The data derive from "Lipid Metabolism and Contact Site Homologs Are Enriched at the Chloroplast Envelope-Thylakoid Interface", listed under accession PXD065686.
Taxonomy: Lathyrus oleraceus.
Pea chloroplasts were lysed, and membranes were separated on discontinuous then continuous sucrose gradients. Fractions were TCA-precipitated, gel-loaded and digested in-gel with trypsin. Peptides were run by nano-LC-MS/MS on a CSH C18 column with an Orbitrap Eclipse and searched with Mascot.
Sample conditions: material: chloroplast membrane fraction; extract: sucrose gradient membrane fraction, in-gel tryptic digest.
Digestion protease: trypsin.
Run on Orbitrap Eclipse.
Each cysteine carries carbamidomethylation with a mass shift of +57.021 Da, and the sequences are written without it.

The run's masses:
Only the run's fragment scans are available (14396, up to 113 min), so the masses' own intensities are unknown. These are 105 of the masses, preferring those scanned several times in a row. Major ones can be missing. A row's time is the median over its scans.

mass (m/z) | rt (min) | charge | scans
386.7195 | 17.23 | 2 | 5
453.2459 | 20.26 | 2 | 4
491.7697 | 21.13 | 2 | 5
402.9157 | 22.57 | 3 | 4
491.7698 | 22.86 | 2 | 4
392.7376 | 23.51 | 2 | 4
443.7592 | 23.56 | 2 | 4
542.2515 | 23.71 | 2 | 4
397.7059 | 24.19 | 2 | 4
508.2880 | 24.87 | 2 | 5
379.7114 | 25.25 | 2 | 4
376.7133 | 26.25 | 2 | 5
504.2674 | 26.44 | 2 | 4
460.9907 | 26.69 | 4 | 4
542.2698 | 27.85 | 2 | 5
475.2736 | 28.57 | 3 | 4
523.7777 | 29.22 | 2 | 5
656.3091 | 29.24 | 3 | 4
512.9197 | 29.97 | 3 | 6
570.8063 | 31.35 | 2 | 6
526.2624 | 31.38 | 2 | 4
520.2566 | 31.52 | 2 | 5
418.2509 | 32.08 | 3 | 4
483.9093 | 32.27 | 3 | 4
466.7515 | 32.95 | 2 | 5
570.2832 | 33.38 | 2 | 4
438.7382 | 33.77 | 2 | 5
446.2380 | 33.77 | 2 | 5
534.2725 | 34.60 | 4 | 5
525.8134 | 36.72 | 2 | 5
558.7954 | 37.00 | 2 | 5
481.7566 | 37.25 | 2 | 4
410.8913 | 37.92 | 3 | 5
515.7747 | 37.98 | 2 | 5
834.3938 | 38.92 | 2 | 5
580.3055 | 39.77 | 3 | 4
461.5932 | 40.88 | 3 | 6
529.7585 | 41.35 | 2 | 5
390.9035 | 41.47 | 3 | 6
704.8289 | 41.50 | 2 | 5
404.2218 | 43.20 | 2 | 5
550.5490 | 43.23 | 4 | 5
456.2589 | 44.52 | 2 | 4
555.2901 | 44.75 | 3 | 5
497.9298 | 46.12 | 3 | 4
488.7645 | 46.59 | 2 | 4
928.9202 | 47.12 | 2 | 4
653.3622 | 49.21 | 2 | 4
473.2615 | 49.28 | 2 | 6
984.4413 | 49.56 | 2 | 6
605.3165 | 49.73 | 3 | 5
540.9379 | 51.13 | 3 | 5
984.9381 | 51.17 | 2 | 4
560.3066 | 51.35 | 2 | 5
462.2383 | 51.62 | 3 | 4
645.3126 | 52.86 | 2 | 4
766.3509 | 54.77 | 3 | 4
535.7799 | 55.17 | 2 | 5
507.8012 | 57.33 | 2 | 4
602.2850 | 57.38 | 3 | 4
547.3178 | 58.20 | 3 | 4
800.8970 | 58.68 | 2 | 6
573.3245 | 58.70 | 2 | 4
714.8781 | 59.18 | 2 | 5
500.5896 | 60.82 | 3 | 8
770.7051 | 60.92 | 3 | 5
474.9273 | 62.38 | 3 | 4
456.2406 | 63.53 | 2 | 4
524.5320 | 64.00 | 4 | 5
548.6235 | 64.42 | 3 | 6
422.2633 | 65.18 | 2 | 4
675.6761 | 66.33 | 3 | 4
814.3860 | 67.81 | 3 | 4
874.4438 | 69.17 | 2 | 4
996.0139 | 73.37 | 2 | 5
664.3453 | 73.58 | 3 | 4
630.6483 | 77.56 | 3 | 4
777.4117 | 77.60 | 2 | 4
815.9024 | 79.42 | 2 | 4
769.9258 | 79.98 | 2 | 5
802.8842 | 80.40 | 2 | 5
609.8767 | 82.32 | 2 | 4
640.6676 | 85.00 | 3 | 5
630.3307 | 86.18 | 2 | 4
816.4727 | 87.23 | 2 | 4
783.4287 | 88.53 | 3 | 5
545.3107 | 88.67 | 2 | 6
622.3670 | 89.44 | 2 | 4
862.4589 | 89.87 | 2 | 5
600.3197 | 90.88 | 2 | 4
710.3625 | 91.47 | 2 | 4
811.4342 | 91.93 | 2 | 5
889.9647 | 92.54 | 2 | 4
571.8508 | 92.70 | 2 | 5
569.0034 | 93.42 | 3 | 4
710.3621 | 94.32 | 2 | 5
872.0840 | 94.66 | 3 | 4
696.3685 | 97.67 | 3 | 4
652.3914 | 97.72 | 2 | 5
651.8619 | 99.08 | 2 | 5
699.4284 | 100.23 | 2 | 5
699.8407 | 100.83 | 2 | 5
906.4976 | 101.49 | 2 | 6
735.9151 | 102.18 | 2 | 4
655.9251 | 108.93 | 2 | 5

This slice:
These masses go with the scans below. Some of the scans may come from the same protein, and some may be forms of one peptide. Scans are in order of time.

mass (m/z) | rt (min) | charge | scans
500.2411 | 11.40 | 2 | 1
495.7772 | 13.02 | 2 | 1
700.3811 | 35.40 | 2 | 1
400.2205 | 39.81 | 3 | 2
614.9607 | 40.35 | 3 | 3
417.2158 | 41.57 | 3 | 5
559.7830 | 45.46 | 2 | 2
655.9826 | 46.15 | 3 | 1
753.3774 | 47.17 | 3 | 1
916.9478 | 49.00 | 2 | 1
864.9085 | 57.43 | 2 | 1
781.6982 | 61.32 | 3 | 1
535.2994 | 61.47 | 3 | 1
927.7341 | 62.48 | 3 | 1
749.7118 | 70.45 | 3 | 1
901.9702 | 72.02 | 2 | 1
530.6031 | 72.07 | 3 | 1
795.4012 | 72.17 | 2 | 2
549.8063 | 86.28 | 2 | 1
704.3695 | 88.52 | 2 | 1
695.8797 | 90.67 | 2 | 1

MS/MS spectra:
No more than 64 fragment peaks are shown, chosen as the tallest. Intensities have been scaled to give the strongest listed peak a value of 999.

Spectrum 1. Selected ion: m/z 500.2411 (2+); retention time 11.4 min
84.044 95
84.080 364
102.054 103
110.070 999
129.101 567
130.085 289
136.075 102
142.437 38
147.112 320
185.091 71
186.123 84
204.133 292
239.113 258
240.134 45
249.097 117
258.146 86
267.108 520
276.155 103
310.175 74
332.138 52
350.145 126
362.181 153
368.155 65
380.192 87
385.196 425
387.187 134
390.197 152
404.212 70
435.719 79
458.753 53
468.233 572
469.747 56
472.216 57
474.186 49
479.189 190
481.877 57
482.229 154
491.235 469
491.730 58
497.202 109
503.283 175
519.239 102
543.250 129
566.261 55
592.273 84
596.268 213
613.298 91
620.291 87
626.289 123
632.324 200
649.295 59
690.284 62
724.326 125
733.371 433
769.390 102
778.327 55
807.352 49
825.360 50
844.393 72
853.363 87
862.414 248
Interpretation: HELTDQEK
Estimated probability: 0.99
Source protein: C3H1-type domain-containing protein (KIW84_065990, A0A9D5AD63)
Interpreted peaks:
84.044 95 imm(E-H2O)
84.080 364 imm(K-NH3)
102.054 103 imm(E)
110.070 999 imm(H)
129.101 567 y1-H2O
130.085 289 y1-NH3
136.075 102 unknown
142.437 38 unknown
147.112 320 y1
185.091 71 unknown
186.123 84 unknown
204.133 292 unknown
239.113 258 a2
240.134 45 unknown
249.097 117 b2-H2O
258.146 86 y2-H2O
267.108 520 b2
276.155 103 y2
310.175 74 unknown
332.138 52 unknown
350.145 126 unknown
362.181 153 b3-H2O
368.155 65 unknown
380.192 87 b3
385.196 425 unknown
387.187 134 y3-NH3
390.197 152 unknown
404.212 70 y3
435.719 79 unknown
458.753 53 unknown
468.233 572 unknown
469.747 56 unknown
472.216 57 unknown
474.186 49 internal-TDQE
479.189 190 unknown
481.877 57 unknown
482.229 154 unknown
491.235 469 precursor-H2O 2+
491.730 58 precursor-NH3 2+
497.202 109 unknown
503.283 175 unknown
519.239 102 y4
543.250 129 unknown
566.261 55 unknown
592.273 84 unknown
596.268 213 b5
613.298 91 unknown
620.291 87 y5
626.289 123 unknown
632.324 200 unknown
649.295 59 unknown
690.284 62 unknown
724.326 125 b6
733.371 433 y6
769.390 102 unknown
778.327 55 unknown
807.352 49 unknown
825.360 50 unknown
844.393 72 y7-H2O
853.363 87 b7
862.414 248 y7

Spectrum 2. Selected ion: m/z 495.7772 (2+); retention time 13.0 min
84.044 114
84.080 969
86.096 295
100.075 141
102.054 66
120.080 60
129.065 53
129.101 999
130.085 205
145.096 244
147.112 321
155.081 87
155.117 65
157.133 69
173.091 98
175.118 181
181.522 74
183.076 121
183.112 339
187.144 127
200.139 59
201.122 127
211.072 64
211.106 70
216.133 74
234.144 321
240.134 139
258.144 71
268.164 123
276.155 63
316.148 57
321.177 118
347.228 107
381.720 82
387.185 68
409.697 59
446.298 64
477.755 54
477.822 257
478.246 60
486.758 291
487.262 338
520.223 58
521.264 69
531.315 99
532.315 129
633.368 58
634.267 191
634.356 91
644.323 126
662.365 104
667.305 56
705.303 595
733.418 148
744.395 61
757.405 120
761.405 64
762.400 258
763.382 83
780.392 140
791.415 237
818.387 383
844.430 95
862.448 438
Interpretation: KAESEVLSK
Estimated probability: 0.99
Source protein: NAD(P)-binding domain-containing protein (KIW84_024032, A0A9D4YFR8)
Interpreted peaks:
84.044 114 imm(E-H2O)
84.080 969 imm(K-NH3)
86.096 295 imm(L/I)
100.075 141 unknown
102.054 66 imm(E)
120.080 60 unknown
129.065 53 unknown
129.101 999 y1-H2O
130.085 205 y1-NH3
145.096 244 unknown
147.112 321 y1
155.081 87 unknown
155.117 65 unknown
157.133 69 unknown
173.091 98 unknown
175.118 181 unknown
181.522 74 unknown
183.076 121 unknown
183.112 339 b2-NH3
187.144 127 unknown
200.139 59 b2
201.122 127 unknown
211.072 64 unknown
211.106 70 unknown
216.133 74 y2-H2O
234.144 321 y2
240.134 139 unknown
258.144 71 unknown
268.164 123 unknown
276.155 63 unknown
316.148 57 internal-SEV
321.177 118 unknown
347.228 107 y3
381.720 82 unknown
387.185 68 unknown
409.697 59 unknown
446.298 64 y4
477.755 54 unknown
477.822 257 unknown
478.246 60 unknown
486.758 291 unknown
487.262 338 precursor-NH3 2+
520.223 58 unknown
521.264 69 unknown
531.315 99 unknown
532.315 129 unknown
633.368 58 unknown
634.267 191 unknown
634.356 91 unknown
644.323 126 b6
662.365 104 y6
667.305 56 unknown
705.303 595 unknown
733.418 148 unknown
744.395 61 unknown
757.405 120 b7
761.405 64 unknown
762.400 258 unknown
763.382 83 unknown
780.392 140 unknown
791.415 237 y7
818.387 383 unknown
844.430 95 b8
862.448 438 y8

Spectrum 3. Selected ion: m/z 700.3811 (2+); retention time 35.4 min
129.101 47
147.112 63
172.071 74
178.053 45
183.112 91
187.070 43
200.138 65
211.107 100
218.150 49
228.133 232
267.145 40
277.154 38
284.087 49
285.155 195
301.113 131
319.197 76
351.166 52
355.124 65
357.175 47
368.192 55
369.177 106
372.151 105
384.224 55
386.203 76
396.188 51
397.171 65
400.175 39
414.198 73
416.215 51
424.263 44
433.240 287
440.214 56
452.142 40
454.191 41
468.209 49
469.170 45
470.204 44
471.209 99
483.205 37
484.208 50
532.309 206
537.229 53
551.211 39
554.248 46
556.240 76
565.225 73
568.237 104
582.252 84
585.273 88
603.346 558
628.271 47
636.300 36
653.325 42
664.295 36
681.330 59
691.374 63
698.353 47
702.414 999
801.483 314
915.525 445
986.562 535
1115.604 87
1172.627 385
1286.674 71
Interpretation: INGEANVVAVNTAK
Estimated probability: 0.99
Source protein: NAD(P)-binding domain-containing protein (KIW84_024032, A0A9D4YFR8)
Interpreted peaks:
129.101 47 y1-H2O
147.112 63 y1
172.071 74 internal-NG
178.053 45 unknown
183.112 91 unknown
187.070 43 internal-GE
200.138 65 a2
211.107 100 b2-NH3
218.150 49 y2
228.133 232 b2
267.145 40 b3-H2O
277.154 38 unknown
284.087 49 unknown
285.155 195 b3
301.113 131 internal-NGE
319.197 76 y3
351.166 52 unknown
355.124 65 unknown
357.175 47 unknown
368.192 55 unknown
369.177 106 unknown
372.151 105 internal-NGEA
384.224 55 internal-ANVV
386.203 76 a4
396.188 51 b4-H2O
397.171 65 b4-NH3
400.175 39 unknown
414.198 73 b4
416.215 51 y4-NH3
424.263 44 unknown
433.240 287 y4
440.214 56 unknown
452.142 40 unknown
454.191 41 unknown
468.209 49 b5-NH3
469.170 45 unknown
470.204 44 unknown
471.209 99 unknown
483.205 37 unknown
484.208 50 unknown
532.309 206 y5
537.229 53 unknown
551.211 39 unknown
554.248 46 unknown
556.240 76 unknown
565.225 73 unknown
568.237 104 unknown
582.252 84 b6-NH3
585.273 88 unknown
603.346 558 y6
628.271 47 unknown
636.300 36 unknown
653.325 42 unknown
664.295 36 unknown
681.330 59 unknown
691.374 63 precursor-H2O 2+
698.353 47 b7
702.414 999 y7
801.483 314 y8
915.525 445 y9
986.562 535 y10
1115.604 87 y11
1172.627 385 y12
1286.674 71 y13

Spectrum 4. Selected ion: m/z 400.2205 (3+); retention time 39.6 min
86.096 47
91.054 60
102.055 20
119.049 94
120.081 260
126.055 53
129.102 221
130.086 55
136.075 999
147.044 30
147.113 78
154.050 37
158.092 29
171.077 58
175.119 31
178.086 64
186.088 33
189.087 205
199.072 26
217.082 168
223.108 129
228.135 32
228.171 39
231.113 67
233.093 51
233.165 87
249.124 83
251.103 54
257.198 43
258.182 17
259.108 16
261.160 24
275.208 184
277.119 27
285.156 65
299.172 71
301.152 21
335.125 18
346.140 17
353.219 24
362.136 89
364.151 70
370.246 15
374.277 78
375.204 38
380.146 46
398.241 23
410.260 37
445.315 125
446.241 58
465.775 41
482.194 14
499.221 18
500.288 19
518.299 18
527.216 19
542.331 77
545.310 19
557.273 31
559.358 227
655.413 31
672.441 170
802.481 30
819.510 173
Interpretation: YSEFLNAVKK
Estimated probability: 0.99
Source protein: AAA+ ATPase domain-containing protein (KIW84_050337, A0A9D5A987)
Interpreted peaks:
86.096 47 imm(L/I)
91.054 60 unknown
102.055 20 imm(E)
119.049 94 unknown
120.081 260 imm(F)
126.055 53 unknown
129.102 221 y1-H2O
130.086 55 y1-NH3
136.075 999 imm(Y)
147.044 30 unknown
147.113 78 y1
154.050 37 unknown
158.092 29 internal-NA-CO
171.077 58 unknown
175.119 31 unknown
178.086 64 unknown
186.088 33 internal-NA
189.087 205 internal-SE-CO
199.072 26 internal-SE-H2O
217.082 168 internal-SE
223.108 129 a2
228.135 32 internal-LN
228.171 39 internal-VK
231.113 67 unknown
233.093 51 b2-H2O
233.165 87 internal-FL-CO
249.124 83 internal-EF-CO
251.103 54 b2
257.198 43 y2-H2O
258.182 17 y2-NH3
259.108 16 internal-EF-H2O
261.160 24 internal-FL
275.208 184 y2
277.119 27 internal-EF
285.156 65 internal-NAV
299.172 71 internal-LNA
301.152 21 unknown
335.125 18 unknown
346.140 17 internal-SEF-H2O
353.219 24 unknown
362.136 89 b3-H2O
364.151 70 internal-SEF
370.246 15 unknown
374.277 78 y3
375.204 38 internal-FLN
380.146 46 b3
398.241 23 internal-LNAV
410.260 37 y7 2+
445.315 125 y4
446.241 58 internal-FLNA
465.775 41 y8-H2O 2+
482.194 14 unknown
499.221 18 a4
500.288 19 unknown
518.299 18 y9 2+
527.216 19 b4
542.331 77 y5-NH3
545.310 19 unknown
557.273 31 unknown
559.358 227 y5
655.413 31 y6-NH3
672.441 170 y6
802.481 30 y7-NH3
819.510 173 y7

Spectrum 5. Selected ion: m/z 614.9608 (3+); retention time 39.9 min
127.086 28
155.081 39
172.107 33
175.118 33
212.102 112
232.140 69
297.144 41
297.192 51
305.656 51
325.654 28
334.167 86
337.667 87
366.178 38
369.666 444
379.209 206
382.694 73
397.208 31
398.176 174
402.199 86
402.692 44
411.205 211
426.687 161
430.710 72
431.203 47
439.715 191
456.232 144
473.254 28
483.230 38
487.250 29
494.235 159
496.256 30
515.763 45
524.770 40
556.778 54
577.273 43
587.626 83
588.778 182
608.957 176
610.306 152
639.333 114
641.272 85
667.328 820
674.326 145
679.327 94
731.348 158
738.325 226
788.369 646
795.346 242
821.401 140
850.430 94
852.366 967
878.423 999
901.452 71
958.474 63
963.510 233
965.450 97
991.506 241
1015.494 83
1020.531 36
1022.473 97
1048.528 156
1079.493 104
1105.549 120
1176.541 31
Interpretation: RGQGGPGGPGGLGGPM(+15.99)DFGR
Estimated probability: 0.99
Source protein: AAA+ ATPase domain-containing protein (KIW84_050337, A0A9D5A987)
Interpreted peaks:
127.086 28 internal-GP-CO
155.081 39 internal-GP
172.107 33 unknown
175.118 33 y1
212.102 112 internal-GGP
232.140 69 y2
297.144 41 b7-NH3 2+
297.192 51 unknown
305.656 51 b7 2+
325.654 28 b8-NH3 2+
334.167 86 b8 2+
337.667 87 y6-CH4SO 2+
366.178 38 y7-CH4SO 2+
369.666 444 y6 2+
379.209 206 y3
382.694 73 b9 2+
397.208 31 unknown
398.176 174 y7 2+
402.199 86 b10-H2O 2+
402.692 44 b10-NH3 2+
411.205 211 b10 2+
426.687 161 y8 2+
430.710 72 b11-H2O 2+
431.203 47 b11-NH3 2+
439.715 191 b11 2+
456.232 144 b5
473.254 28 unknown
483.230 38 y9 2+
487.250 29 b12-H2O 2+
494.235 159 y4
496.256 30 b12 2+
515.763 45 b13-H2O 2+
524.770 40 b13 2+
556.778 54 y12-CH4SO 2+
577.273 43 y5-CH4SO
587.626 83 unknown
588.778 182 y12 2+
608.957 176 precursor-H2O 3+
610.306 152 b7
639.333 114 a8
641.272 85 y5
667.328 820 b8
674.326 145 y6-CH4SO
679.327 94 unknown
731.348 158 y7-CH4SO
738.325 226 y6
788.369 646 y8-CH4SO
795.346 242 y7
821.401 140 b10
850.430 94 a11
852.366 967 y8
878.423 999 b11
901.452 71 y9-CH4SO
958.474 63 y10-CH4SO
963.510 233 a12
965.450 97 y9
991.506 241 b12
1015.494 83 y11-CH4SO
1020.531 36 a13
1022.473 97 y10
1048.528 156 b13
1079.493 104 y11
1105.549 120 b14
1176.541 31 y12

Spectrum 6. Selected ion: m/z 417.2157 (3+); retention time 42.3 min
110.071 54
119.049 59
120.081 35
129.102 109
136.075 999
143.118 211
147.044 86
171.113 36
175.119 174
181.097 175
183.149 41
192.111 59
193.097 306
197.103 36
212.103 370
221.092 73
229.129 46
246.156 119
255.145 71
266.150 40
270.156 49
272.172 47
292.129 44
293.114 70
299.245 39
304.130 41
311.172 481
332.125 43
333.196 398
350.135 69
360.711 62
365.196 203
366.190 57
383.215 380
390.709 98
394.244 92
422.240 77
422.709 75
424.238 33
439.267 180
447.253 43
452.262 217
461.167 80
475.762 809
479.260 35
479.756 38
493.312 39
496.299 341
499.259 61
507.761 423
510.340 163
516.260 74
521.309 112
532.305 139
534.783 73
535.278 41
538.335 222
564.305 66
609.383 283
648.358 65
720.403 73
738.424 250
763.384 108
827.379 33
Interpretation: YQGYELIHAR
Estimated probability: 0.99
Source protein: Chlorophyll a-b binding protein, chloroplastic (KIW84_013191, A0A9D5GXR9)
Interpreted peaks:
110.071 54 imm(H)
119.049 59 unknown
120.081 35 unknown
129.102 109 unknown
136.075 999 imm(Y)
143.118 211 unknown
147.044 86 unknown
171.113 36 unknown
175.119 174 y1
181.097 175 unknown
183.149 41 unknown
192.111 59 y3 2+
193.097 306 unknown
197.103 36 unknown
212.103 370 unknown
221.092 73 unknown
229.129 46 y2-NH3
246.156 119 y2
255.145 71 unknown
266.150 40 unknown
270.156 49 unknown
272.172 47 unknown
292.129 44 b2
293.114 70 unknown
299.245 39 unknown
304.130 41 unknown
311.172 481 unknown
332.125 43 b3-NH3
333.196 398 unknown
350.135 69 internal-GYE
360.711 62 y6-H2O 2+
365.196 203 unknown
366.190 57 y3-NH3
383.215 380 y3
390.709 98 unknown
394.244 92 unknown
422.240 77 unknown
422.709 75 unknown
424.238 33 unknown
439.267 180 unknown
447.253 43 unknown
452.262 217 unknown
461.167 80 unknown
475.762 809 unknown
479.260 35 unknown
479.756 38 y8 2+
493.312 39 unknown
496.299 341 y4
499.259 61 unknown
507.761 423 unknown
510.340 163 unknown
516.260 74 unknown
521.309 112 unknown
532.305 139 unknown
534.783 73 y9-H2O 2+
535.278 41 y9-NH3 2+
538.335 222 unknown
564.305 66 unknown
609.383 283 y5
648.358 65 unknown
720.403 73 unknown
738.424 250 y6
763.384 108 unknown
827.379 33 unknown

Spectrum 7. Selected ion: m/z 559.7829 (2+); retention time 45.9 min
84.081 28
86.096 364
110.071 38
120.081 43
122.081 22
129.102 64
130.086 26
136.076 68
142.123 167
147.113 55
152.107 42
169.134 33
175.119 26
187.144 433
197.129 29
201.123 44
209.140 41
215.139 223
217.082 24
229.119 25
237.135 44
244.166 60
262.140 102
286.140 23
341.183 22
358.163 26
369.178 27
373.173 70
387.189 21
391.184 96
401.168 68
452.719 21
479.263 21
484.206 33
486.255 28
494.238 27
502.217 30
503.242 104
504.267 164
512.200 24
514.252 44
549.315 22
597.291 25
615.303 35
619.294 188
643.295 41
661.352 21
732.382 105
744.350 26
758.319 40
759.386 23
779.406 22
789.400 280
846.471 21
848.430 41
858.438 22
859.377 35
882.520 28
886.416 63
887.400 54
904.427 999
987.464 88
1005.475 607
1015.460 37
Interpretation: ITN(+0.98)GLDLEDK
Estimated probability: 0.99
Source protein: Chlorophyll a-b binding protein, chloroplastic (KIW84_013191, A0A9D5GXR9)
Interpreted peaks:
84.081 28 imm(K-NH3)
86.096 364 imm(L/I)
110.071 38 unknown
120.081 43 unknown
122.081 22 unknown
129.102 64 y1-H2O
130.086 26 y1-NH3
136.076 68 unknown
142.123 167 unknown
147.113 55 y1
152.107 42 unknown
169.134 33 unknown
175.119 26 unknown
187.144 433 a2
197.129 29 b2-H2O
201.123 44 internal-LD-CO
209.140 41 unknown
215.139 223 b2
217.082 24 internal-TN(+0.98)
229.119 25 internal-LD
237.135 44 unknown
244.166 60 unknown
262.140 102 y2
286.140 23 internal-N(+0.98)GL
341.183 22 unknown
358.163 26 internal-DLE
369.178 27 b4-H2O
373.173 70 y3-H2O
387.189 21 b4
391.184 96 y3
401.168 68 internal-N(+0.98)GLD
452.719 21 y8 2+
479.263 21 unknown
484.206 33 unknown
486.255 28 y4-H2O
494.238 27 y9-H2O 2+
502.217 30 unknown
503.242 104 y9 2+
504.267 164 y4
512.200 24 unknown
514.252 44 unknown
549.315 22 unknown
597.291 25 b6-H2O
615.303 35 b6
619.294 188 y5
643.295 41 unknown
661.352 21 unknown
732.382 105 y6
744.350 26 unknown
758.319 40 unknown
759.386 23 unknown
779.406 22 unknown
789.400 280 y7
846.471 21 unknown
848.430 41 unknown
858.438 22 unknown
859.377 35 unknown
882.520 28 unknown
886.416 63 y8-H2O
887.400 54 y8-NH3
904.427 999 y8
987.464 88 y9-H2O
1005.475 607 y9
1015.460 37 unknown

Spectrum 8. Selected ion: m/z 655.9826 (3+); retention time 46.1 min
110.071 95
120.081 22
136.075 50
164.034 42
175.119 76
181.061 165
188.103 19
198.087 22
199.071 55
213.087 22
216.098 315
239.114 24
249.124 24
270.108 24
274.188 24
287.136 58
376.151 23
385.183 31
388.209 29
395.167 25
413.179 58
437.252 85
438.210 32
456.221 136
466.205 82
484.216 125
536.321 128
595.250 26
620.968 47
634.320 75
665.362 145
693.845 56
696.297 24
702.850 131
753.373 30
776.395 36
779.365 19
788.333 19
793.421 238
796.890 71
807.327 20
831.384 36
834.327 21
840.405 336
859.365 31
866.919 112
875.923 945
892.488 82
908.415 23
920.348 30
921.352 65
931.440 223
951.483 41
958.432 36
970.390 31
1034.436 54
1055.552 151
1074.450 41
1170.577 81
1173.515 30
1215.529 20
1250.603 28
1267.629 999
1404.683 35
Interpretation: SQASSTHPDYVQEVYVR
Estimated probability: 0.99
Source protein: C3H1-type domain-containing protein (KIW84_065990, A0A9D5AD63)
Interpreted peaks:
110.071 95 imm(H)
120.081 22 unknown
136.075 50 imm(Y)
164.034 42 unknown
175.119 76 y1
181.061 165 unknown
188.103 19 a2
198.087 22 b2-H2O
199.071 55 b2-NH3
213.087 22 internal-PD
216.098 315 b2
239.114 24 internal-TH
249.124 24 unknown
270.108 24 b3-NH3
274.188 24 y2
287.136 58 b3
376.151 23 internal-PDY
385.183 31 unknown
388.209 29 y6-H2O 2+
395.167 25 unknown
413.179 58 internal-SSTH
437.252 85 y3
438.210 32 unknown
456.221 136 unknown
466.205 82 unknown
484.216 125 unknown
536.321 128 y4
595.250 26 unknown
620.968 47 unknown
634.320 75 y10 2+
665.362 145 y5
693.845 56 y11-H2O 2+
696.297 24 unknown
702.850 131 y11 2+
753.373 30 y12 2+
776.395 36 y6-NH3
779.365 19 unknown
788.333 19 unknown
793.421 238 y6
796.890 71 y13 2+
807.327 20 unknown
831.384 36 unknown
834.327 21 unknown
840.405 336 y14 2+
859.365 31 unknown
866.919 112 y15-H2O 2+
875.923 945 y15 2+
892.488 82 y7
908.415 23 unknown
920.348 30 unknown
921.352 65 unknown
931.440 223 y16-NH3 2+
951.483 41 unknown
958.432 36 unknown
970.390 31 unknown
1034.436 54 unknown
1055.552 151 y8
1074.450 41 b10
1170.577 81 y9
1173.515 30 b11
1215.529 20 unknown
1250.603 28 y10-NH3
1267.629 999 y10
1404.683 35 y11

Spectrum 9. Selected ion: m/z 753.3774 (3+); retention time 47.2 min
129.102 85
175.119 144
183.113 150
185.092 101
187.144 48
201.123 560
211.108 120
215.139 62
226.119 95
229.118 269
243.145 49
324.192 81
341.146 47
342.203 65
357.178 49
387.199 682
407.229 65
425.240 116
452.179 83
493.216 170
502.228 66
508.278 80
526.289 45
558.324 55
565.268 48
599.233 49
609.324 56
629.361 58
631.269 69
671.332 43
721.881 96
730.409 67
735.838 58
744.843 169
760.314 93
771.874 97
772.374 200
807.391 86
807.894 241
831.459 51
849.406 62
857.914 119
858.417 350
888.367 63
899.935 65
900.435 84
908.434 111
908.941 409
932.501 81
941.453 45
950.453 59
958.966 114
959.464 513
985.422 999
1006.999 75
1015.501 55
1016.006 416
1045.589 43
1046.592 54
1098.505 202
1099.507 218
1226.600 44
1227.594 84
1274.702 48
Interpretation: EVLTTTATTNKLPQEEDPDR
Estimated probability: 0.99
Source protein: ALBINO3-like protein 1 (KIW84_052808, A0A9D4WQV0)
Interpreted peaks:
129.102 85 unknown
175.119 144 y1
183.113 150 unknown
185.092 101 unknown
187.144 48 internal-LT-CO
201.123 560 a2
211.108 120 b2-H2O
215.139 62 internal-LT
226.119 95 internal-PQ
229.118 269 b2
243.145 49 internal-NK
324.192 81 b3-H2O
341.146 47 unknown
342.203 65 b3
357.178 49 unknown
387.199 682 y3
407.229 65 unknown
425.240 116 b4-H2O
452.179 83 unknown
493.216 170 y8 2+
502.228 66 y4
508.278 80 unknown
526.289 45 b5-H2O
558.324 55 unknown
565.268 48 unknown
599.233 49 internal-PQEED
609.324 56 unknown
629.361 58 unknown
631.269 69 y5
671.332 43 unknown
721.881 96 unknown
730.409 67 unknown
735.838 58 unknown
744.843 169 unknown
760.314 93 y6
771.874 97 y13 2+
772.374 200 unknown
807.391 86 y14 2+
807.894 241 unknown
831.459 51 unknown
849.406 62 y15-NH3 2+
857.914 119 y15 2+
858.417 350 unknown
888.367 63 y7
899.935 65 unknown
900.435 84 unknown
908.434 111 y16 2+
908.941 409 unknown
932.501 81 unknown
941.453 45 unknown
950.453 59 y17-NH3 2+
958.966 114 y17 2+
959.464 513 unknown
985.422 999 y8
1006.999 75 y18-NH3 2+
1015.501 55 y18 2+
1016.006 416 unknown
1045.589 43 unknown
1046.592 54 unknown
1098.505 202 y9
1099.507 218 y9 isotope
1226.600 44 y10
1227.594 84 unknown
1274.702 48 unknown

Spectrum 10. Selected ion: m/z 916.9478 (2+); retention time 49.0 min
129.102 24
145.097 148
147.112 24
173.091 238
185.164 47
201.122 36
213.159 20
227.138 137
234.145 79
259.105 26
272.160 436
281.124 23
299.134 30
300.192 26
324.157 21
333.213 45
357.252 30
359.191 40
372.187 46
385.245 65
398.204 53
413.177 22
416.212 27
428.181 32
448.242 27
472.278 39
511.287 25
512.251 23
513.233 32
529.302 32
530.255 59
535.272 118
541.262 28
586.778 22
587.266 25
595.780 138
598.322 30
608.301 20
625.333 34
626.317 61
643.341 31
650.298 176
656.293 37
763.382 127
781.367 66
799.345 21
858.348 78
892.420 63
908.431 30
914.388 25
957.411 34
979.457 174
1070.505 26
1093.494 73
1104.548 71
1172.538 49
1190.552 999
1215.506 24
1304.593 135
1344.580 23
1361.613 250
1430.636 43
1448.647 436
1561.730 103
Interpretation: TAVISGNPNSEIDSDVSK
Estimated probability: 0.99
Source protein: NusG-like N-terminal domain-containing protein (KIW84_076627, A0A9D5A1E2)
Interpreted peaks:
129.102 24 y1-H2O
145.097 148 a2
147.112 24 y1
173.091 238 b2
185.164 47 internal-VI-CO
201.122 36 internal-IS
213.159 20 internal-VI
227.138 137 unknown
234.145 79 y2
259.105 26 internal-SGN
272.160 436 b3
281.124 23 internal-PNS-H2O
299.134 30 internal-PNS
300.192 26 internal-VIS
324.157 21 unknown
333.213 45 y3
357.252 30 unknown
359.191 40 unknown
372.187 46 internal-ISGN
385.245 65 b4
398.204 53 unknown
413.177 22 internal-NPNS
416.212 27 unknown
428.181 32 unknown
448.242 27 y4
472.278 39 b5
511.287 25 b6-H2O
512.251 23 unknown
513.233 32 unknown
529.302 32 b6
530.255 59 unknown
535.272 118 y5
541.262 28 internal-PNSEI
586.778 22 y11-H2O 2+
587.266 25 y11-NH3 2+
595.780 138 y11 2+
598.322 30 unknown
608.301 20 unknown
625.333 34 b7-H2O
626.317 61 b7-NH3
643.341 31 b7
650.298 176 y6
656.293 37 unknown
763.382 127 y7
781.367 66 y15 2+
799.345 21 unknown
858.348 78 unknown
892.420 63 y8
908.431 30 precursor-NH3 2+
914.388 25 unknown
957.411 34 unknown
979.457 174 y9
1070.505 26 b11
1093.494 73 y10
1104.548 71 unknown
1172.538 49 y11-H2O
1190.552 999 y11
1215.506 24 unknown
1304.593 135 y12
1344.580 23 y13-NH3
1361.613 250 y13
1430.636 43 y14-H2O
1448.647 436 y14
1561.730 103 y15

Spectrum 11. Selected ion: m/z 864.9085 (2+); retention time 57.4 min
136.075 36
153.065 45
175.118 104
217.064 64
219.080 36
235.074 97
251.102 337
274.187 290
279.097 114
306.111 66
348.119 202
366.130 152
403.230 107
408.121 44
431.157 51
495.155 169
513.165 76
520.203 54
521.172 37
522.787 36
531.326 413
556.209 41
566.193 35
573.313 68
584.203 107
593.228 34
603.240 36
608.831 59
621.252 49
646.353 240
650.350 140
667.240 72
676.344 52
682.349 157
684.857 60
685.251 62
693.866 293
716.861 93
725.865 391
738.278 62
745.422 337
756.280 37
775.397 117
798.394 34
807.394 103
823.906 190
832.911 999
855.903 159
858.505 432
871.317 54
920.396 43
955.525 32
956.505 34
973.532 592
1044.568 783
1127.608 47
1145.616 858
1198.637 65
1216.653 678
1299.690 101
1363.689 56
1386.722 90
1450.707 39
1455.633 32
Interpretation: DYSM(+15.99)ATADIVDKEVR
Estimated probability: 0.99
Source protein: AAA+ ATPase domain-containing protein (KIW84_050337, A0A9D5A987)
Interpreted peaks:
136.075 36 imm(Y)
153.065 45 unknown
175.118 104 y1
217.064 64 internal-SM(+15.99)-H2O
219.080 36 internal-M(+15.99)A
235.074 97 internal-SM(+15.99)
251.102 337 a2
274.187 290 y2
279.097 114 b2
306.111 66 internal-SM(+15.99)A
348.119 202 b3-H2O
366.130 152 b3
403.230 107 y3
408.121 44 unknown
431.157 51 unknown
495.155 169 b4-H2O
513.165 76 b4
520.203 54 b5-CH4SO
521.172 37 unknown
522.787 36 y9 2+
531.326 413 y4
556.209 41 a5
566.193 35 b5-H2O
573.313 68 y10 2+
584.203 107 b5
593.228 34 unknown
603.240 36 unknown
608.831 59 y11 2+
621.252 49 b6-CH4SO
646.353 240 y5
650.350 140 y12-CH4SO 2+
667.240 72 b6-H2O
676.344 52 unknown
682.349 157 y12 2+
684.857 60 unknown
685.251 62 b6
693.866 293 y13-CH4SO 2+
716.861 93 y13-H2O 2+
725.865 391 y13 2+
738.278 62 b7-H2O
745.422 337 y6
756.280 37 b7
775.397 117 y14-CH4SO 2+
798.394 34 y14-H2O 2+
807.394 103 y14 2+
823.906 190 unknown
832.911 999 precursor-CH4SO 2+
855.903 159 precursor-H2O 2+
858.505 432 y7
871.317 54 b8
920.396 43 b9-CH4SO
955.525 32 y8-H2O
956.505 34 y8-NH3
973.532 592 y8
1044.568 783 y9
1127.608 47 y10-H2O
1145.616 858 y10
1198.637 65 y11-H2O
1216.653 678 y11
1299.690 101 y12-CH4SO
1363.689 56 y12
1386.722 90 y13-CH4SO
1450.707 39 unknown
1455.633 32 b13

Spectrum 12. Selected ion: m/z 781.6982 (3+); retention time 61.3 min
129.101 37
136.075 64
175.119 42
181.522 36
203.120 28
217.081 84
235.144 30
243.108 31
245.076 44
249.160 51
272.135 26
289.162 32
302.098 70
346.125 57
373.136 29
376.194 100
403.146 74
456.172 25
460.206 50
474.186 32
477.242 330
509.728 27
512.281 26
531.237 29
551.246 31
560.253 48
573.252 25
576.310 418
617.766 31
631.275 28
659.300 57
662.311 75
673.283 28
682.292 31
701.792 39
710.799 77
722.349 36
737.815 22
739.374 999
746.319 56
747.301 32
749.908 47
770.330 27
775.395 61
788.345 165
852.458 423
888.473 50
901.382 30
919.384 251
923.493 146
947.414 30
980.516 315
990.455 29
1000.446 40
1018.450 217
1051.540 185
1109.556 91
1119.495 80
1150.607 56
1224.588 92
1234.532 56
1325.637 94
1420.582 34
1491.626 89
Interpretation: ATDDKGAEMVTDEGAIYVTSNR
Estimated probability: 0.99
Source protein: Photosynthesis system II assembly factor Ycf48/Hcf136-like domain-containing protein (KIW84_074030, A0A9D4ZY36)
Interpreted peaks:
129.101 37 unknown
136.075 64 imm(Y)
175.119 42 y1
181.522 36 unknown
203.120 28 unknown
217.081 84 internal-TD
235.144 30 unknown
243.108 31 unknown
245.076 44 internal-DE
249.160 51 unknown
272.135 26 y2-NH3
289.162 32 y2
302.098 70 internal-DEG
346.125 57 internal-TDE
373.136 29 internal-DEGA
376.194 100 y3
403.146 74 b4
456.172 25 unknown
460.206 50 internal-TDDK
474.186 32 unknown
477.242 330 y4
509.728 27 b10 2+
512.281 26 unknown
531.237 29 b5
551.246 31 b11-H2O 2+
560.253 48 b11 2+
573.252 25 unknown
576.310 418 y5
617.766 31 b12 2+
631.275 28 unknown
659.300 57 b7
662.311 75 unknown
673.283 28 b13-H2O 2+
682.292 31 b13 2+
701.792 39 b14-H2O 2+
710.799 77 b14 2+
722.349 36 y6-NH3
737.815 22 unknown
739.374 999 y6
746.319 56 b15 2+
747.301 32 unknown
749.908 47 unknown
770.330 27 b8-H2O
775.395 61 unknown
788.345 165 b8
852.458 423 y7
888.473 50 unknown
901.382 30 unknown
919.384 251 b9
923.493 146 y8
947.414 30 unknown
980.516 315 y9
990.455 29 a10
1000.446 40 b10-H2O
1018.450 217 b10
1051.540 185 unknown
1109.556 91 y10
1119.495 80 b11
1150.607 56 unknown
1224.588 92 y11
1234.532 56 b12
1325.637 94 y12
1420.582 34 b14
1491.626 89 b15

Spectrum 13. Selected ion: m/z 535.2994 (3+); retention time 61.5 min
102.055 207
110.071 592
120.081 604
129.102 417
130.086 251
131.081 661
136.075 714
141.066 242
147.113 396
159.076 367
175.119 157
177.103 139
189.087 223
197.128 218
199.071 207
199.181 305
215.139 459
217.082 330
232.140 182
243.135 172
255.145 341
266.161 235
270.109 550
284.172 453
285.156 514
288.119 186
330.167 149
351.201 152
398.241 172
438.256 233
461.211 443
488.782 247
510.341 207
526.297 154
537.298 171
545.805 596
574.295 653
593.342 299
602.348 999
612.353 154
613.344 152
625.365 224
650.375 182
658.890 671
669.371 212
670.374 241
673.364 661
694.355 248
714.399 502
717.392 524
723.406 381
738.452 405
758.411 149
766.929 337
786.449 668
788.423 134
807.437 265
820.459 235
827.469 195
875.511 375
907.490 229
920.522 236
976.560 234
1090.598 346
Interpretation: ASEIINTHIDILHK
Estimated probability: 0.99
Source protein: AAA+ ATPase domain-containing protein (KIW84_050337, A0A9D5A987)
Interpreted peaks:
102.055 207 imm(E)
110.071 592 imm(H)
120.081 604 unknown
129.102 417 y1-H2O
130.086 251 y1-NH3
131.081 661 a2
136.075 714 unknown
141.066 242 b2-H2O
147.113 396 y1
159.076 367 b2
175.119 157 unknown
177.103 139 unknown
189.087 223 internal-SE-CO
197.128 218 unknown
199.071 207 internal-SE-H2O
199.181 305 unknown
215.139 459 internal-EI-CO
217.082 330 internal-SE
232.140 182 unknown
243.135 172 internal-EI
255.145 341 unknown
266.161 235 y2-H2O
270.109 550 b3-H2O
284.172 453 y2
285.156 514 unknown
288.119 186 b3
330.167 149 internal-SEI
351.201 152 unknown
398.241 172 unknown
438.256 233 y7 2+
461.211 443 unknown
488.782 247 y8 2+
510.341 207 y4
526.297 154 unknown
537.298 171 y9-NH3 2+
545.805 596 y9 2+
574.295 653 unknown
593.342 299 y10-H2O 2+
602.348 999 y10 2+
612.353 154 unknown
613.344 152 unknown
625.365 224 y5
650.375 182 y11-NH3 2+
658.890 671 y11 2+
669.371 212 unknown
670.374 241 unknown
673.364 661 unknown
694.355 248 unknown
714.399 502 y12-H2O 2+
717.392 524 unknown
723.406 381 y12 2+
738.452 405 y6
758.411 149 y13-NH3 2+
766.929 337 y13 2+
786.449 668 unknown
788.423 134 unknown
807.437 265 unknown
820.459 235 unknown
827.469 195 unknown
875.511 375 y7
907.490 229 unknown
920.522 236 unknown
976.560 234 y8
1090.598 346 y9

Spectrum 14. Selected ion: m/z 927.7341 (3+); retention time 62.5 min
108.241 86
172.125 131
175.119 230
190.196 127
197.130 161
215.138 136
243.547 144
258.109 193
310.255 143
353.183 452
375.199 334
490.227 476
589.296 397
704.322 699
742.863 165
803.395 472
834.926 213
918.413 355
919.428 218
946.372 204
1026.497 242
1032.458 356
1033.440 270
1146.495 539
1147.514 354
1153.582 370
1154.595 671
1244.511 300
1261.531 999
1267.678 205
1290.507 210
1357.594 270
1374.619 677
Interpretation: ELQEDSDESSTSVIDNNDVDVDAER
Estimated probability: 0.99
Source protein: C3H1-type domain-containing protein (KIW84_065990, A0A9D5AD63)
Interpreted peaks:
108.241 86 unknown
172.125 131 unknown
175.119 230 y1
190.196 127 unknown
197.130 161 unknown
215.138 136 a2
243.547 144 unknown
258.109 193 internal-QE
310.255 143 unknown
353.183 452 b3-H2O
375.199 334 y3
490.227 476 y4
589.296 397 y5
704.322 699 y6
742.863 165 unknown
803.395 472 y7
834.926 213 unknown
918.413 355 y8
919.428 218 unknown
946.372 204 b8
1026.497 242 unknown
1032.458 356 y9
1033.440 270 unknown
1146.495 539 y10
1147.514 354 unknown
1153.582 370 unknown
1154.595 671 unknown
1244.511 300 y11-NH3
1261.531 999 y11
1267.678 205 unknown
1290.507 210 b12-H2O
1357.594 270 y12-NH3
1374.619 677 y12

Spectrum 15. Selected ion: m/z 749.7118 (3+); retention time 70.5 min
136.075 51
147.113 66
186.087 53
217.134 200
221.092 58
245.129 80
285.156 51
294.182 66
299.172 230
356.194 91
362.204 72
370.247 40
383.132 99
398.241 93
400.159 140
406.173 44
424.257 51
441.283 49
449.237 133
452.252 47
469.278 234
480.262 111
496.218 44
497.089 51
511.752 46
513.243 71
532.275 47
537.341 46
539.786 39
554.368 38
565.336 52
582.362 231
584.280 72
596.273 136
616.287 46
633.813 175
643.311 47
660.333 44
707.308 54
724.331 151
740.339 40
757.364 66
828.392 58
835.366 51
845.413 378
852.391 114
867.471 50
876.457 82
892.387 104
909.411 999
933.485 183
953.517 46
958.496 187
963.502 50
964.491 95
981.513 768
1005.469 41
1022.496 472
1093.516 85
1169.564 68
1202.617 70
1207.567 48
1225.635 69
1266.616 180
Interpretation: IGQVAIGGGGGNPFLGQQM(+15.99)SSQK
Estimated probability: 0.99
Source protein: AAA+ ATPase domain-containing protein (KIW84_050337, A0A9D5A987)
Interpreted peaks:
136.075 51 unknown
147.113 66 y1
186.087 53 internal-GQ
217.134 200 internal-PF-CO
221.092 58 unknown
245.129 80 internal-PF
285.156 51 internal-GQV
294.182 66 unknown
299.172 230 b3
356.194 91 internal-GQVA
362.204 72 y3
370.247 40 a4
383.132 99 unknown
398.241 93 b4
400.159 140 unknown
406.173 44 unknown
424.257 51 unknown
441.283 49 a5
449.237 133 y4
452.252 47 b5-NH3
469.278 234 b5
480.262 111 unknown
496.218 44 unknown
497.089 51 unknown
511.752 46 y9 2+
513.243 71 unknown
532.275 47 y5-CH4SO
537.341 46 unknown
539.786 39 unknown
554.368 38 a6
565.336 52 b6-NH3
582.362 231 b6
584.280 72 unknown
596.273 136 y5
616.287 46 unknown
633.813 175 y11 2+
643.311 47 unknown
660.333 44 y6-CH4SO
707.308 54 y6-NH3
724.331 151 y6
740.339 40 unknown
757.364 66 unknown
828.392 58 unknown
835.366 51 y7-NH3
845.413 378 y8-CH4SO
852.391 114 y7
867.471 50 b11
876.457 82 unknown
892.387 104 y8-NH3
909.411 999 y8
933.485 183 unknown
953.517 46 a12
958.496 187 y9-CH4SO
963.502 50 b12-H2O
964.491 95 b12-NH3
981.513 768 b12
1005.469 41 y9-NH3
1022.496 472 y9
1093.516 85 unknown
1169.564 68 y10
1202.617 70 y11-CH4SO
1207.567 48 unknown
1225.635 69 b14
1266.616 180 y11
Apparently also in the isolation window: YGANCGPEAVWFK [z=2] - b2 = 221.092, y2 = 294.182, b4 = 406.173, y3 = 480.262, y7 = 876.457, y8 = 933.485, y9 = 1093.516, y10 = 1207.567

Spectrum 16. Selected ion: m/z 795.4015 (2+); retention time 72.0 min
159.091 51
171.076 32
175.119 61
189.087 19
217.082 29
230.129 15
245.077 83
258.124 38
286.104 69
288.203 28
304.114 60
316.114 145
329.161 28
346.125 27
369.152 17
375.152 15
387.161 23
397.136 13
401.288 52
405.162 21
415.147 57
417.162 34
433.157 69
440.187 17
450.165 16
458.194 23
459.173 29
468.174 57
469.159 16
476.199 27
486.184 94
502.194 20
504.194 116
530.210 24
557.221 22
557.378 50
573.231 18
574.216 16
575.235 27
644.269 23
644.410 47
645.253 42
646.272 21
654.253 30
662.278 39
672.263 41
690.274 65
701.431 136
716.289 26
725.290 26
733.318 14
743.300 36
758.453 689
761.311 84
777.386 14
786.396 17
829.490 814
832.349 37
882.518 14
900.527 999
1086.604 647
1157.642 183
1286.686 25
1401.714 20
Interpretation: STDEAWAAGGSGVLLR
Estimated probability: 0.99
Source protein: Photosynthesis system II assembly factor Ycf48/Hcf136-like domain-containing protein (KIW84_074030, A0A9D4ZY36)
Interpreted peaks:
159.091 51 imm(W)
171.076 32 b2-H2O
175.119 61 y1
189.087 19 b2
217.082 29 internal-TD
230.129 15 internal-AW-CO
245.077 83 internal-DE
258.124 38 internal-AW
286.104 69 b3-H2O
288.203 28 y2
304.114 60 b3
316.114 145 internal-DEA
329.161 28 internal-AWA
346.125 27 internal-TDE
369.152 17 unknown
375.152 15 unknown
387.161 23 unknown
397.136 13 unknown
401.288 52 y3
405.162 21 a4
415.147 57 b4-H2O
417.162 34 internal-TDEA
433.157 69 b4
440.187 17 unknown
450.165 16 unknown
458.194 23 unknown
459.173 29 unknown
468.174 57 unknown
469.159 16 unknown
476.199 27 a5
486.184 94 b5-H2O
502.194 20 internal-DEAW
504.194 116 b5
530.210 24 unknown
557.221 22 unknown
557.378 50 y5
573.231 18 unknown
574.216 16 unknown
575.235 27 unknown
644.269 23 unknown
644.410 47 y6
645.253 42 unknown
646.272 21 unknown
654.253 30 unknown
662.278 39 a6
672.263 41 b6-H2O
690.274 65 b6
701.431 136 y7
716.289 26 unknown
725.290 26 unknown
733.318 14 a7
743.300 36 b7-H2O
758.453 689 y8
761.311 84 b7
777.386 14 unknown
786.396 17 precursor-H2O 2+
829.490 814 y9
832.349 37 b8
882.518 14 y10-H2O
900.527 999 y10
1086.604 647 y11
1157.642 183 y12
1286.686 25 y13
1401.714 20 y14

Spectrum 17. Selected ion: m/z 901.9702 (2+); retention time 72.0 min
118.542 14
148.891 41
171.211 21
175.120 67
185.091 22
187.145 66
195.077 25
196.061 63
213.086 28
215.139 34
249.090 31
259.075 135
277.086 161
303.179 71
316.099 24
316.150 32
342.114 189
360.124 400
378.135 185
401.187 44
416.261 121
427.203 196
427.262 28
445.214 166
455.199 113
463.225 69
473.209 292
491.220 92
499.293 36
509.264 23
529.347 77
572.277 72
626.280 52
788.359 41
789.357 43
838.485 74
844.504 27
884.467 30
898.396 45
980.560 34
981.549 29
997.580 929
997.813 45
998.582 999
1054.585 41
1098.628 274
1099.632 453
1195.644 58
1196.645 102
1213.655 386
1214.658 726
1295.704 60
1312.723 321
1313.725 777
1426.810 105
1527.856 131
Interpretation: EM(+15.99)TIVDTPGTNVILQR
Estimated probability: 0.99
Source protein: G domain-containing protein (KIW84_061688, A0A9D5A791)
Interpreted peaks:
118.542 14 unknown
148.891 41 unknown
171.211 21 unknown
175.120 67 y1
185.091 22 unknown
187.145 66 internal-TI-CO
195.077 25 unknown
196.061 63 unknown
213.086 28 b2-CH4SO
215.139 34 internal-TI
249.090 31 a2
259.075 135 b2-H2O
277.086 161 b2
303.179 71 y2
316.099 24 unknown
316.150 32 internal-VDT
342.114 189 unknown
360.124 400 b3-H2O
378.135 185 b3
401.187 44 unknown
416.261 121 y3
427.203 196 unknown
427.262 28 unknown
445.214 166 unknown
455.199 113 unknown
463.225 69 a4
473.209 292 b4-H2O
491.220 92 b4
499.293 36 y9 2+
509.264 23 unknown
529.347 77 y4
572.277 72 b5-H2O
626.280 52 unknown
788.359 41 unknown
789.357 43 unknown
838.485 74 unknown
844.504 27 unknown
884.467 30 unknown
898.396 45 unknown
980.560 34 y9-NH3
981.549 29 unknown
997.580 929 y9
997.813 45 unknown
998.582 999 y9 isotope
1054.585 41 unknown
1098.628 274 y10
1099.632 453 unknown
1195.644 58 y11-H2O
1196.645 102 unknown
1213.655 386 y11
1214.658 726 unknown
1295.704 60 y12-NH3
1312.723 321 y12
1313.725 777 unknown
1426.810 105 unknown
1527.856 131 unknown

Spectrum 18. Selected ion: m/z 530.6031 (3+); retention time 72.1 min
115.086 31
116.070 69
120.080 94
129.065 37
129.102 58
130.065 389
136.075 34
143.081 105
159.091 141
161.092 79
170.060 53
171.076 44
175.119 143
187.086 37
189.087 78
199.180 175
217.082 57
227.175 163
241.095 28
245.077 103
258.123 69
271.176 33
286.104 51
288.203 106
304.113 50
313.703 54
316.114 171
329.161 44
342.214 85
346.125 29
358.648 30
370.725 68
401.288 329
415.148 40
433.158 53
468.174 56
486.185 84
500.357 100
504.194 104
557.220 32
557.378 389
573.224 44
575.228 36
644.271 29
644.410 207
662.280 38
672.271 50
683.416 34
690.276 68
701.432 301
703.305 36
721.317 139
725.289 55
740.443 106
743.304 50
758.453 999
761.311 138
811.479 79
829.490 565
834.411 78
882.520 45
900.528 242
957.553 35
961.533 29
Same neutral mass as scan 16, in a different charge state and at about the same time. Recurring here: scan 16's y2, y3, y5, y6, y7, y8, y9 and y10.
Interpretation: STDEAWAAGGSGVLLR
Estimated probability: 0.99
Source protein: Photosynthesis system II assembly factor Ycf48/Hcf136-like domain-containing protein (KIW84_074030, A0A9D4ZY36)
Interpreted peaks:
115.086 31 internal-AA-CO
116.070 69 unknown
120.080 94 unknown
129.065 37 internal-AG
129.102 58 unknown
130.065 389 unknown
136.075 34 unknown
143.081 105 internal-AA
159.091 141 imm(W)
161.092 79 a2
170.060 53 unknown
171.076 44 b2-H2O
175.119 143 y1
187.086 37 unknown
189.087 78 b2
199.180 175 internal-LL-CO
217.082 57 internal-TD
227.175 163 internal-LL
241.095 28 unknown
245.077 103 internal-DE
258.123 69 internal-AW
271.176 33 y2-NH3
286.104 51 b3-H2O
288.203 106 y2
304.113 50 b3
313.703 54 y6-H2O 2+
316.114 171 internal-DEA
329.161 44 internal-AWA
342.214 85 y7-H2O 2+
346.125 29 internal-TDE
358.648 30 unknown
370.725 68 y8-H2O 2+
401.288 329 y3
415.148 40 b4-H2O
433.158 53 b4
468.174 56 unknown
486.185 84 b5-H2O
500.357 100 y4
504.194 104 b5
557.220 32 unknown
557.378 389 y5
573.224 44 unknown
575.228 36 unknown
644.271 29 unknown
644.410 207 y6
662.280 38 a6
672.271 50 unknown
683.416 34 y7-H2O
690.276 68 b6
701.432 301 y7
703.305 36 unknown
721.317 139 unknown
725.289 55 unknown
740.443 106 y8-H2O
743.304 50 b7-H2O
758.453 999 y8
761.311 138 b7
811.479 79 y9-H2O
829.490 565 y9
834.411 78 unknown
882.520 45 y10-H2O
900.528 242 y10
957.553 35 unknown
961.533 29 unknown

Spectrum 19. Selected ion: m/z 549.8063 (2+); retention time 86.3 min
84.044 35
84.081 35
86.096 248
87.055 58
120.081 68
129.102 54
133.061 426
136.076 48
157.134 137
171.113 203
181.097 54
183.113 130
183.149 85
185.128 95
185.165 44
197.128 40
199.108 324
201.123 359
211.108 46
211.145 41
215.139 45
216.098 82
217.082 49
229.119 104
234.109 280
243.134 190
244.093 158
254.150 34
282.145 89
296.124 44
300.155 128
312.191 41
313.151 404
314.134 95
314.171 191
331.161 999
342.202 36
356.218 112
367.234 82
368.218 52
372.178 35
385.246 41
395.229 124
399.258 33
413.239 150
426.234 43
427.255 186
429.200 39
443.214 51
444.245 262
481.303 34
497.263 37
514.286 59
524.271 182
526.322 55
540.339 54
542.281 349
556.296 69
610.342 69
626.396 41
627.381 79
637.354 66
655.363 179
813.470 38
Interpretation: EVALEILPTN
Estimated probability: 0.99
Source protein: DUF1995 domain-containing protein (KIW84_024099, A0A9D4YIH7)
Interpreted peaks:
84.044 35 imm(E-H2O)
84.081 35 unknown
86.096 248 imm(L/I)
87.055 58 imm(N)
120.081 68 unknown
129.102 54 unknown
133.061 426 y1
136.076 48 unknown
157.134 137 internal-AL-CO
171.113 203 internal-VA
181.097 54 internal-PT-H2O
183.113 130 unknown
183.149 85 internal-LP-CO
185.128 95 internal-AL
185.165 44 unknown
197.128 40 unknown
199.108 324 internal-PT
201.123 359 a2
211.108 46 b2-H2O
211.145 41 internal-LP
215.139 45 internal-LE-CO
216.098 82 y2-H2O
217.082 49 y2-NH3
229.119 104 b2
234.109 280 y2
243.134 190 internal-LE
244.093 158 unknown
254.150 34 unknown
282.145 89 b3-H2O
296.124 44 unknown
300.155 128 b3
312.191 41 internal-LPT
313.151 404 y3-H2O
314.134 95 y3-NH3
314.171 191 internal-ALE
331.161 999 y3
342.202 36 unknown
356.218 112 internal-LEI
367.234 82 unknown
368.218 52 unknown
372.178 35 unknown
385.246 41 a4
395.229 124 b4-H2O
399.258 33 unknown
413.239 150 b4
426.234 43 y4-H2O
427.255 186 internal-ALEI
429.200 39 unknown
443.214 51 unknown
444.245 262 y4
481.303 34 unknown
497.263 37 unknown
514.286 59 a5
524.271 182 b5-H2O
526.322 55 unknown
540.339 54 unknown
542.281 349 b5
556.296 69 unknown
610.342 69 unknown
626.396 41 unknown
627.381 79 unknown
637.354 66 b6-H2O
655.363 179 b6
813.470 38 unknown

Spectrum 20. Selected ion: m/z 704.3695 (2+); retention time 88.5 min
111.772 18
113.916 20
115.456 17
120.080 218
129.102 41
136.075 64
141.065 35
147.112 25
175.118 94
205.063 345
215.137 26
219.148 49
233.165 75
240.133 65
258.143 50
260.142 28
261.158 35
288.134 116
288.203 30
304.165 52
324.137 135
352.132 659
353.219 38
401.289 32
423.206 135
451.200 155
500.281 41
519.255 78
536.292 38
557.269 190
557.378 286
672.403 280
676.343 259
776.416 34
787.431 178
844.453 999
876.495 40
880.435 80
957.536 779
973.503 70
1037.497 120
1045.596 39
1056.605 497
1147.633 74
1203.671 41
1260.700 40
Interpretation: M(+15.99)GFVLGN(+0.98)DGVLLR
Estimated probability: 0.99
Source protein: Photosynthesis system II assembly factor Ycf48/Hcf136-like domain-containing protein (KIW84_074030, A0A9D4ZY36)
Interpreted peaks:
111.772 18 unknown
113.916 20 unknown
115.456 17 unknown
120.080 218 imm(F)
129.102 41 unknown
136.075 64 unknown
141.065 35 b2-CH4SO
147.112 25 unknown
175.118 94 y1
205.063 345 b2
215.137 26 unknown
219.148 49 unknown
233.165 75 unknown
240.133 65 unknown
258.143 50 unknown
260.142 28 unknown
261.158 35 unknown
288.134 116 b3-CH4SO
288.203 30 y2
304.165 52 internal-GFV
324.137 135 a3
352.132 659 b3
353.219 38 unknown
401.289 32 y3
423.206 135 a4
451.200 155 b4
500.281 41 unknown
519.255 78 unknown
536.292 38 unknown
557.269 190 unknown
557.378 286 y5
672.403 280 y6
676.343 259 unknown
776.416 34 unknown
787.431 178 y7
844.453 999 y8
876.495 40 unknown
880.435 80 unknown
957.536 779 y9
973.503 70 unknown
1037.497 120 unknown
1045.596 39 unknown
1056.605 497 y10
1147.633 74 unknown
1203.671 41 y11
1260.700 40 y12

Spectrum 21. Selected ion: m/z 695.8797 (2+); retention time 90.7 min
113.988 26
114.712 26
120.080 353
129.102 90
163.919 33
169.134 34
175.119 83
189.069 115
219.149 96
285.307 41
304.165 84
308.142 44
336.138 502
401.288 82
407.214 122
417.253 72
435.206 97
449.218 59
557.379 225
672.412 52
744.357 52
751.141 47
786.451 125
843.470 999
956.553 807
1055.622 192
Against scan 20, the neutral mass is about 16.98 Da lighter. Shared peaks include scan 20's y1, y3, y5 and y6.
Interpretation: MGFVLGNDGVLLR
Estimated probability: 0.99
Source protein: Photosynthesis system II assembly factor Ycf48/Hcf136-like domain-containing protein (KIW84_074030, A0A9D4ZY36)
Interpreted peaks:
113.988 26 unknown
114.712 26 unknown
120.080 353 imm(F)
129.102 90 unknown
163.919 33 unknown
169.134 34 unknown
175.119 83 y1
189.069 115 b2
219.149 96 unknown
285.307 41 unknown
304.165 84 internal-GFV
308.142 44 a3
336.138 502 b3
401.288 82 y3
407.214 122 a4
417.253 72 internal-GFVL
435.206 97 b4
449.218 59 unknown
557.379 225 y5
672.412 52 y6
744.357 52 unknown
751.141 47 unknown
786.451 125 y7
843.470 999 y8
956.553 807 y9
1055.622 192 y10

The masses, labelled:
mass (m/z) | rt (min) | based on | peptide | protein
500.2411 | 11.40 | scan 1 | HELTDQEK | C3H1-type domain-containing protein (A0A9D5AD63)
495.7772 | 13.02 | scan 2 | KAESEVLSK | NAD(P)-binding domain-containing protein (A0A9D4YFR8)
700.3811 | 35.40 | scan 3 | INGEANVVAVNTAK | NAD(P)-binding domain-containing protein (A0A9D4YFR8)
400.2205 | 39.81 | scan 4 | YSEFLNAVKK | AAA+ ATPase domain-containing protein (A0A9D5A987)
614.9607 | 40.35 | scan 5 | RGQGGPGGPGGLGGPM(+15.99)DFGR | AAA+ ATPase domain-containing protein (A0A9D5A987)
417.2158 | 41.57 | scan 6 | YQGYELIHAR | Chlorophyll a-b binding protein, chloroplastic (A0A9D5GXR9)
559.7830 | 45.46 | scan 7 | ITN(+0.98)GLDLEDK | Chlorophyll a-b binding protein, chloroplastic (A0A9D5GXR9)
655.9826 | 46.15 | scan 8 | SQASSTHPDYVQEVYVR | C3H1-type domain-containing protein (A0A9D5AD63)
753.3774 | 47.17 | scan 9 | EVLTTTATTNKLPQEEDPDR | ALBINO3-like protein 1 (A0A9D4WQV0)
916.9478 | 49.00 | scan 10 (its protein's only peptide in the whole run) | TAVISGNPNSEIDSDVSK | NusG-like N-terminal domain-containing protein (A0A9D5A1E2) (rests on one peptide)
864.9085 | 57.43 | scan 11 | DYSM(+15.99)ATADIVDKEVR | AAA+ ATPase domain-containing protein (A0A9D5A987)
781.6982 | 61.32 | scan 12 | ATDDKGAEMVTDEGAIYVTSNR | Photosynthesis system II assembly factor Ycf48/Hcf136-like domain-containing protein (A0A9D4ZY36)
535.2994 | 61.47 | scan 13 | ASEIINTHIDILHK | AAA+ ATPase domain-containing protein (A0A9D5A987)
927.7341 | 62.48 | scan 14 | ELQEDSDESSTSVIDNNDVDVDAER | C3H1-type domain-containing protein (A0A9D5AD63)
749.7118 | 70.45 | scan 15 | IGQVAIGGGGGNPFLGQQM(+15.99)SSQK | AAA+ ATPase domain-containing protein (A0A9D5A987)
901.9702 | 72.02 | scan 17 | EM(+15.99)TIVDTPGTNVILQR | G domain-containing protein (A0A9D5A791)
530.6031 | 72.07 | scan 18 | STDEAWAAGGSGVLLR | Photosynthesis system II assembly factor Ycf48/Hcf136-like domain-containing protein (A0A9D4ZY36)
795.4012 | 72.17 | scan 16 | STDEAWAAGGSGVLLR | Photosynthesis system II assembly factor Ycf48/Hcf136-like domain-containing protein (A0A9D4ZY36)
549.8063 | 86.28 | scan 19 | EVALEILPTN | DUF1995 domain-containing protein (A0A9D4YIH7)
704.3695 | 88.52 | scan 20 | M(+15.99)GFVLGN(+0.98)DGVLLR | Photosynthesis system II assembly factor Ycf48/Hcf136-like domain-containing protein (A0A9D4ZY36)
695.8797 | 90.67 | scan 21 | MGFVLGNDGVLLR | Photosynthesis system II assembly factor Ycf48/Hcf136-like domain-containing protein (A0A9D4ZY36)

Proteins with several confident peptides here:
- Scans 1, 8 and 14: 3 peptides of C3H1-type domain-containing protein (KIW84_065990, A0A9D5AD63). These scans cover residues 186-210, 288-304 and 386-393 of its 424 residues.
- Scans 2 and 3: 2 peptides of NAD(P)-binding domain-containing protein (KIW84_024032, A0A9D4YFR8). These scans cover residues 150-163 and 195-203 of its 300 residues.
- Scans 4, 5, 11, 13 and 15: 5 peptides of AAA+ ATPase domain-containing protein (KIW84_050337, A0A9D5A987). These scans cover residues 135-144, 224-243, 623-660 and 670-683 of its 713 residues.
- Scans 6 and 7: 2 peptides of Chlorophyll a-b binding protein, chloroplastic (KIW84_013191, A0A9D5GXR9). These scans cover residues 118-127 and 198-207 of its 288 residues.
- Scans 12, 16, 18, 20 and 21: 3 peptides of Photosynthesis system II assembly factor Ycf48/Hcf136-like domain-containing protein (KIW84_074030, A0A9D4ZY36). These scans cover residues 185-206, 333-348 and 379-391 of its 394 residues.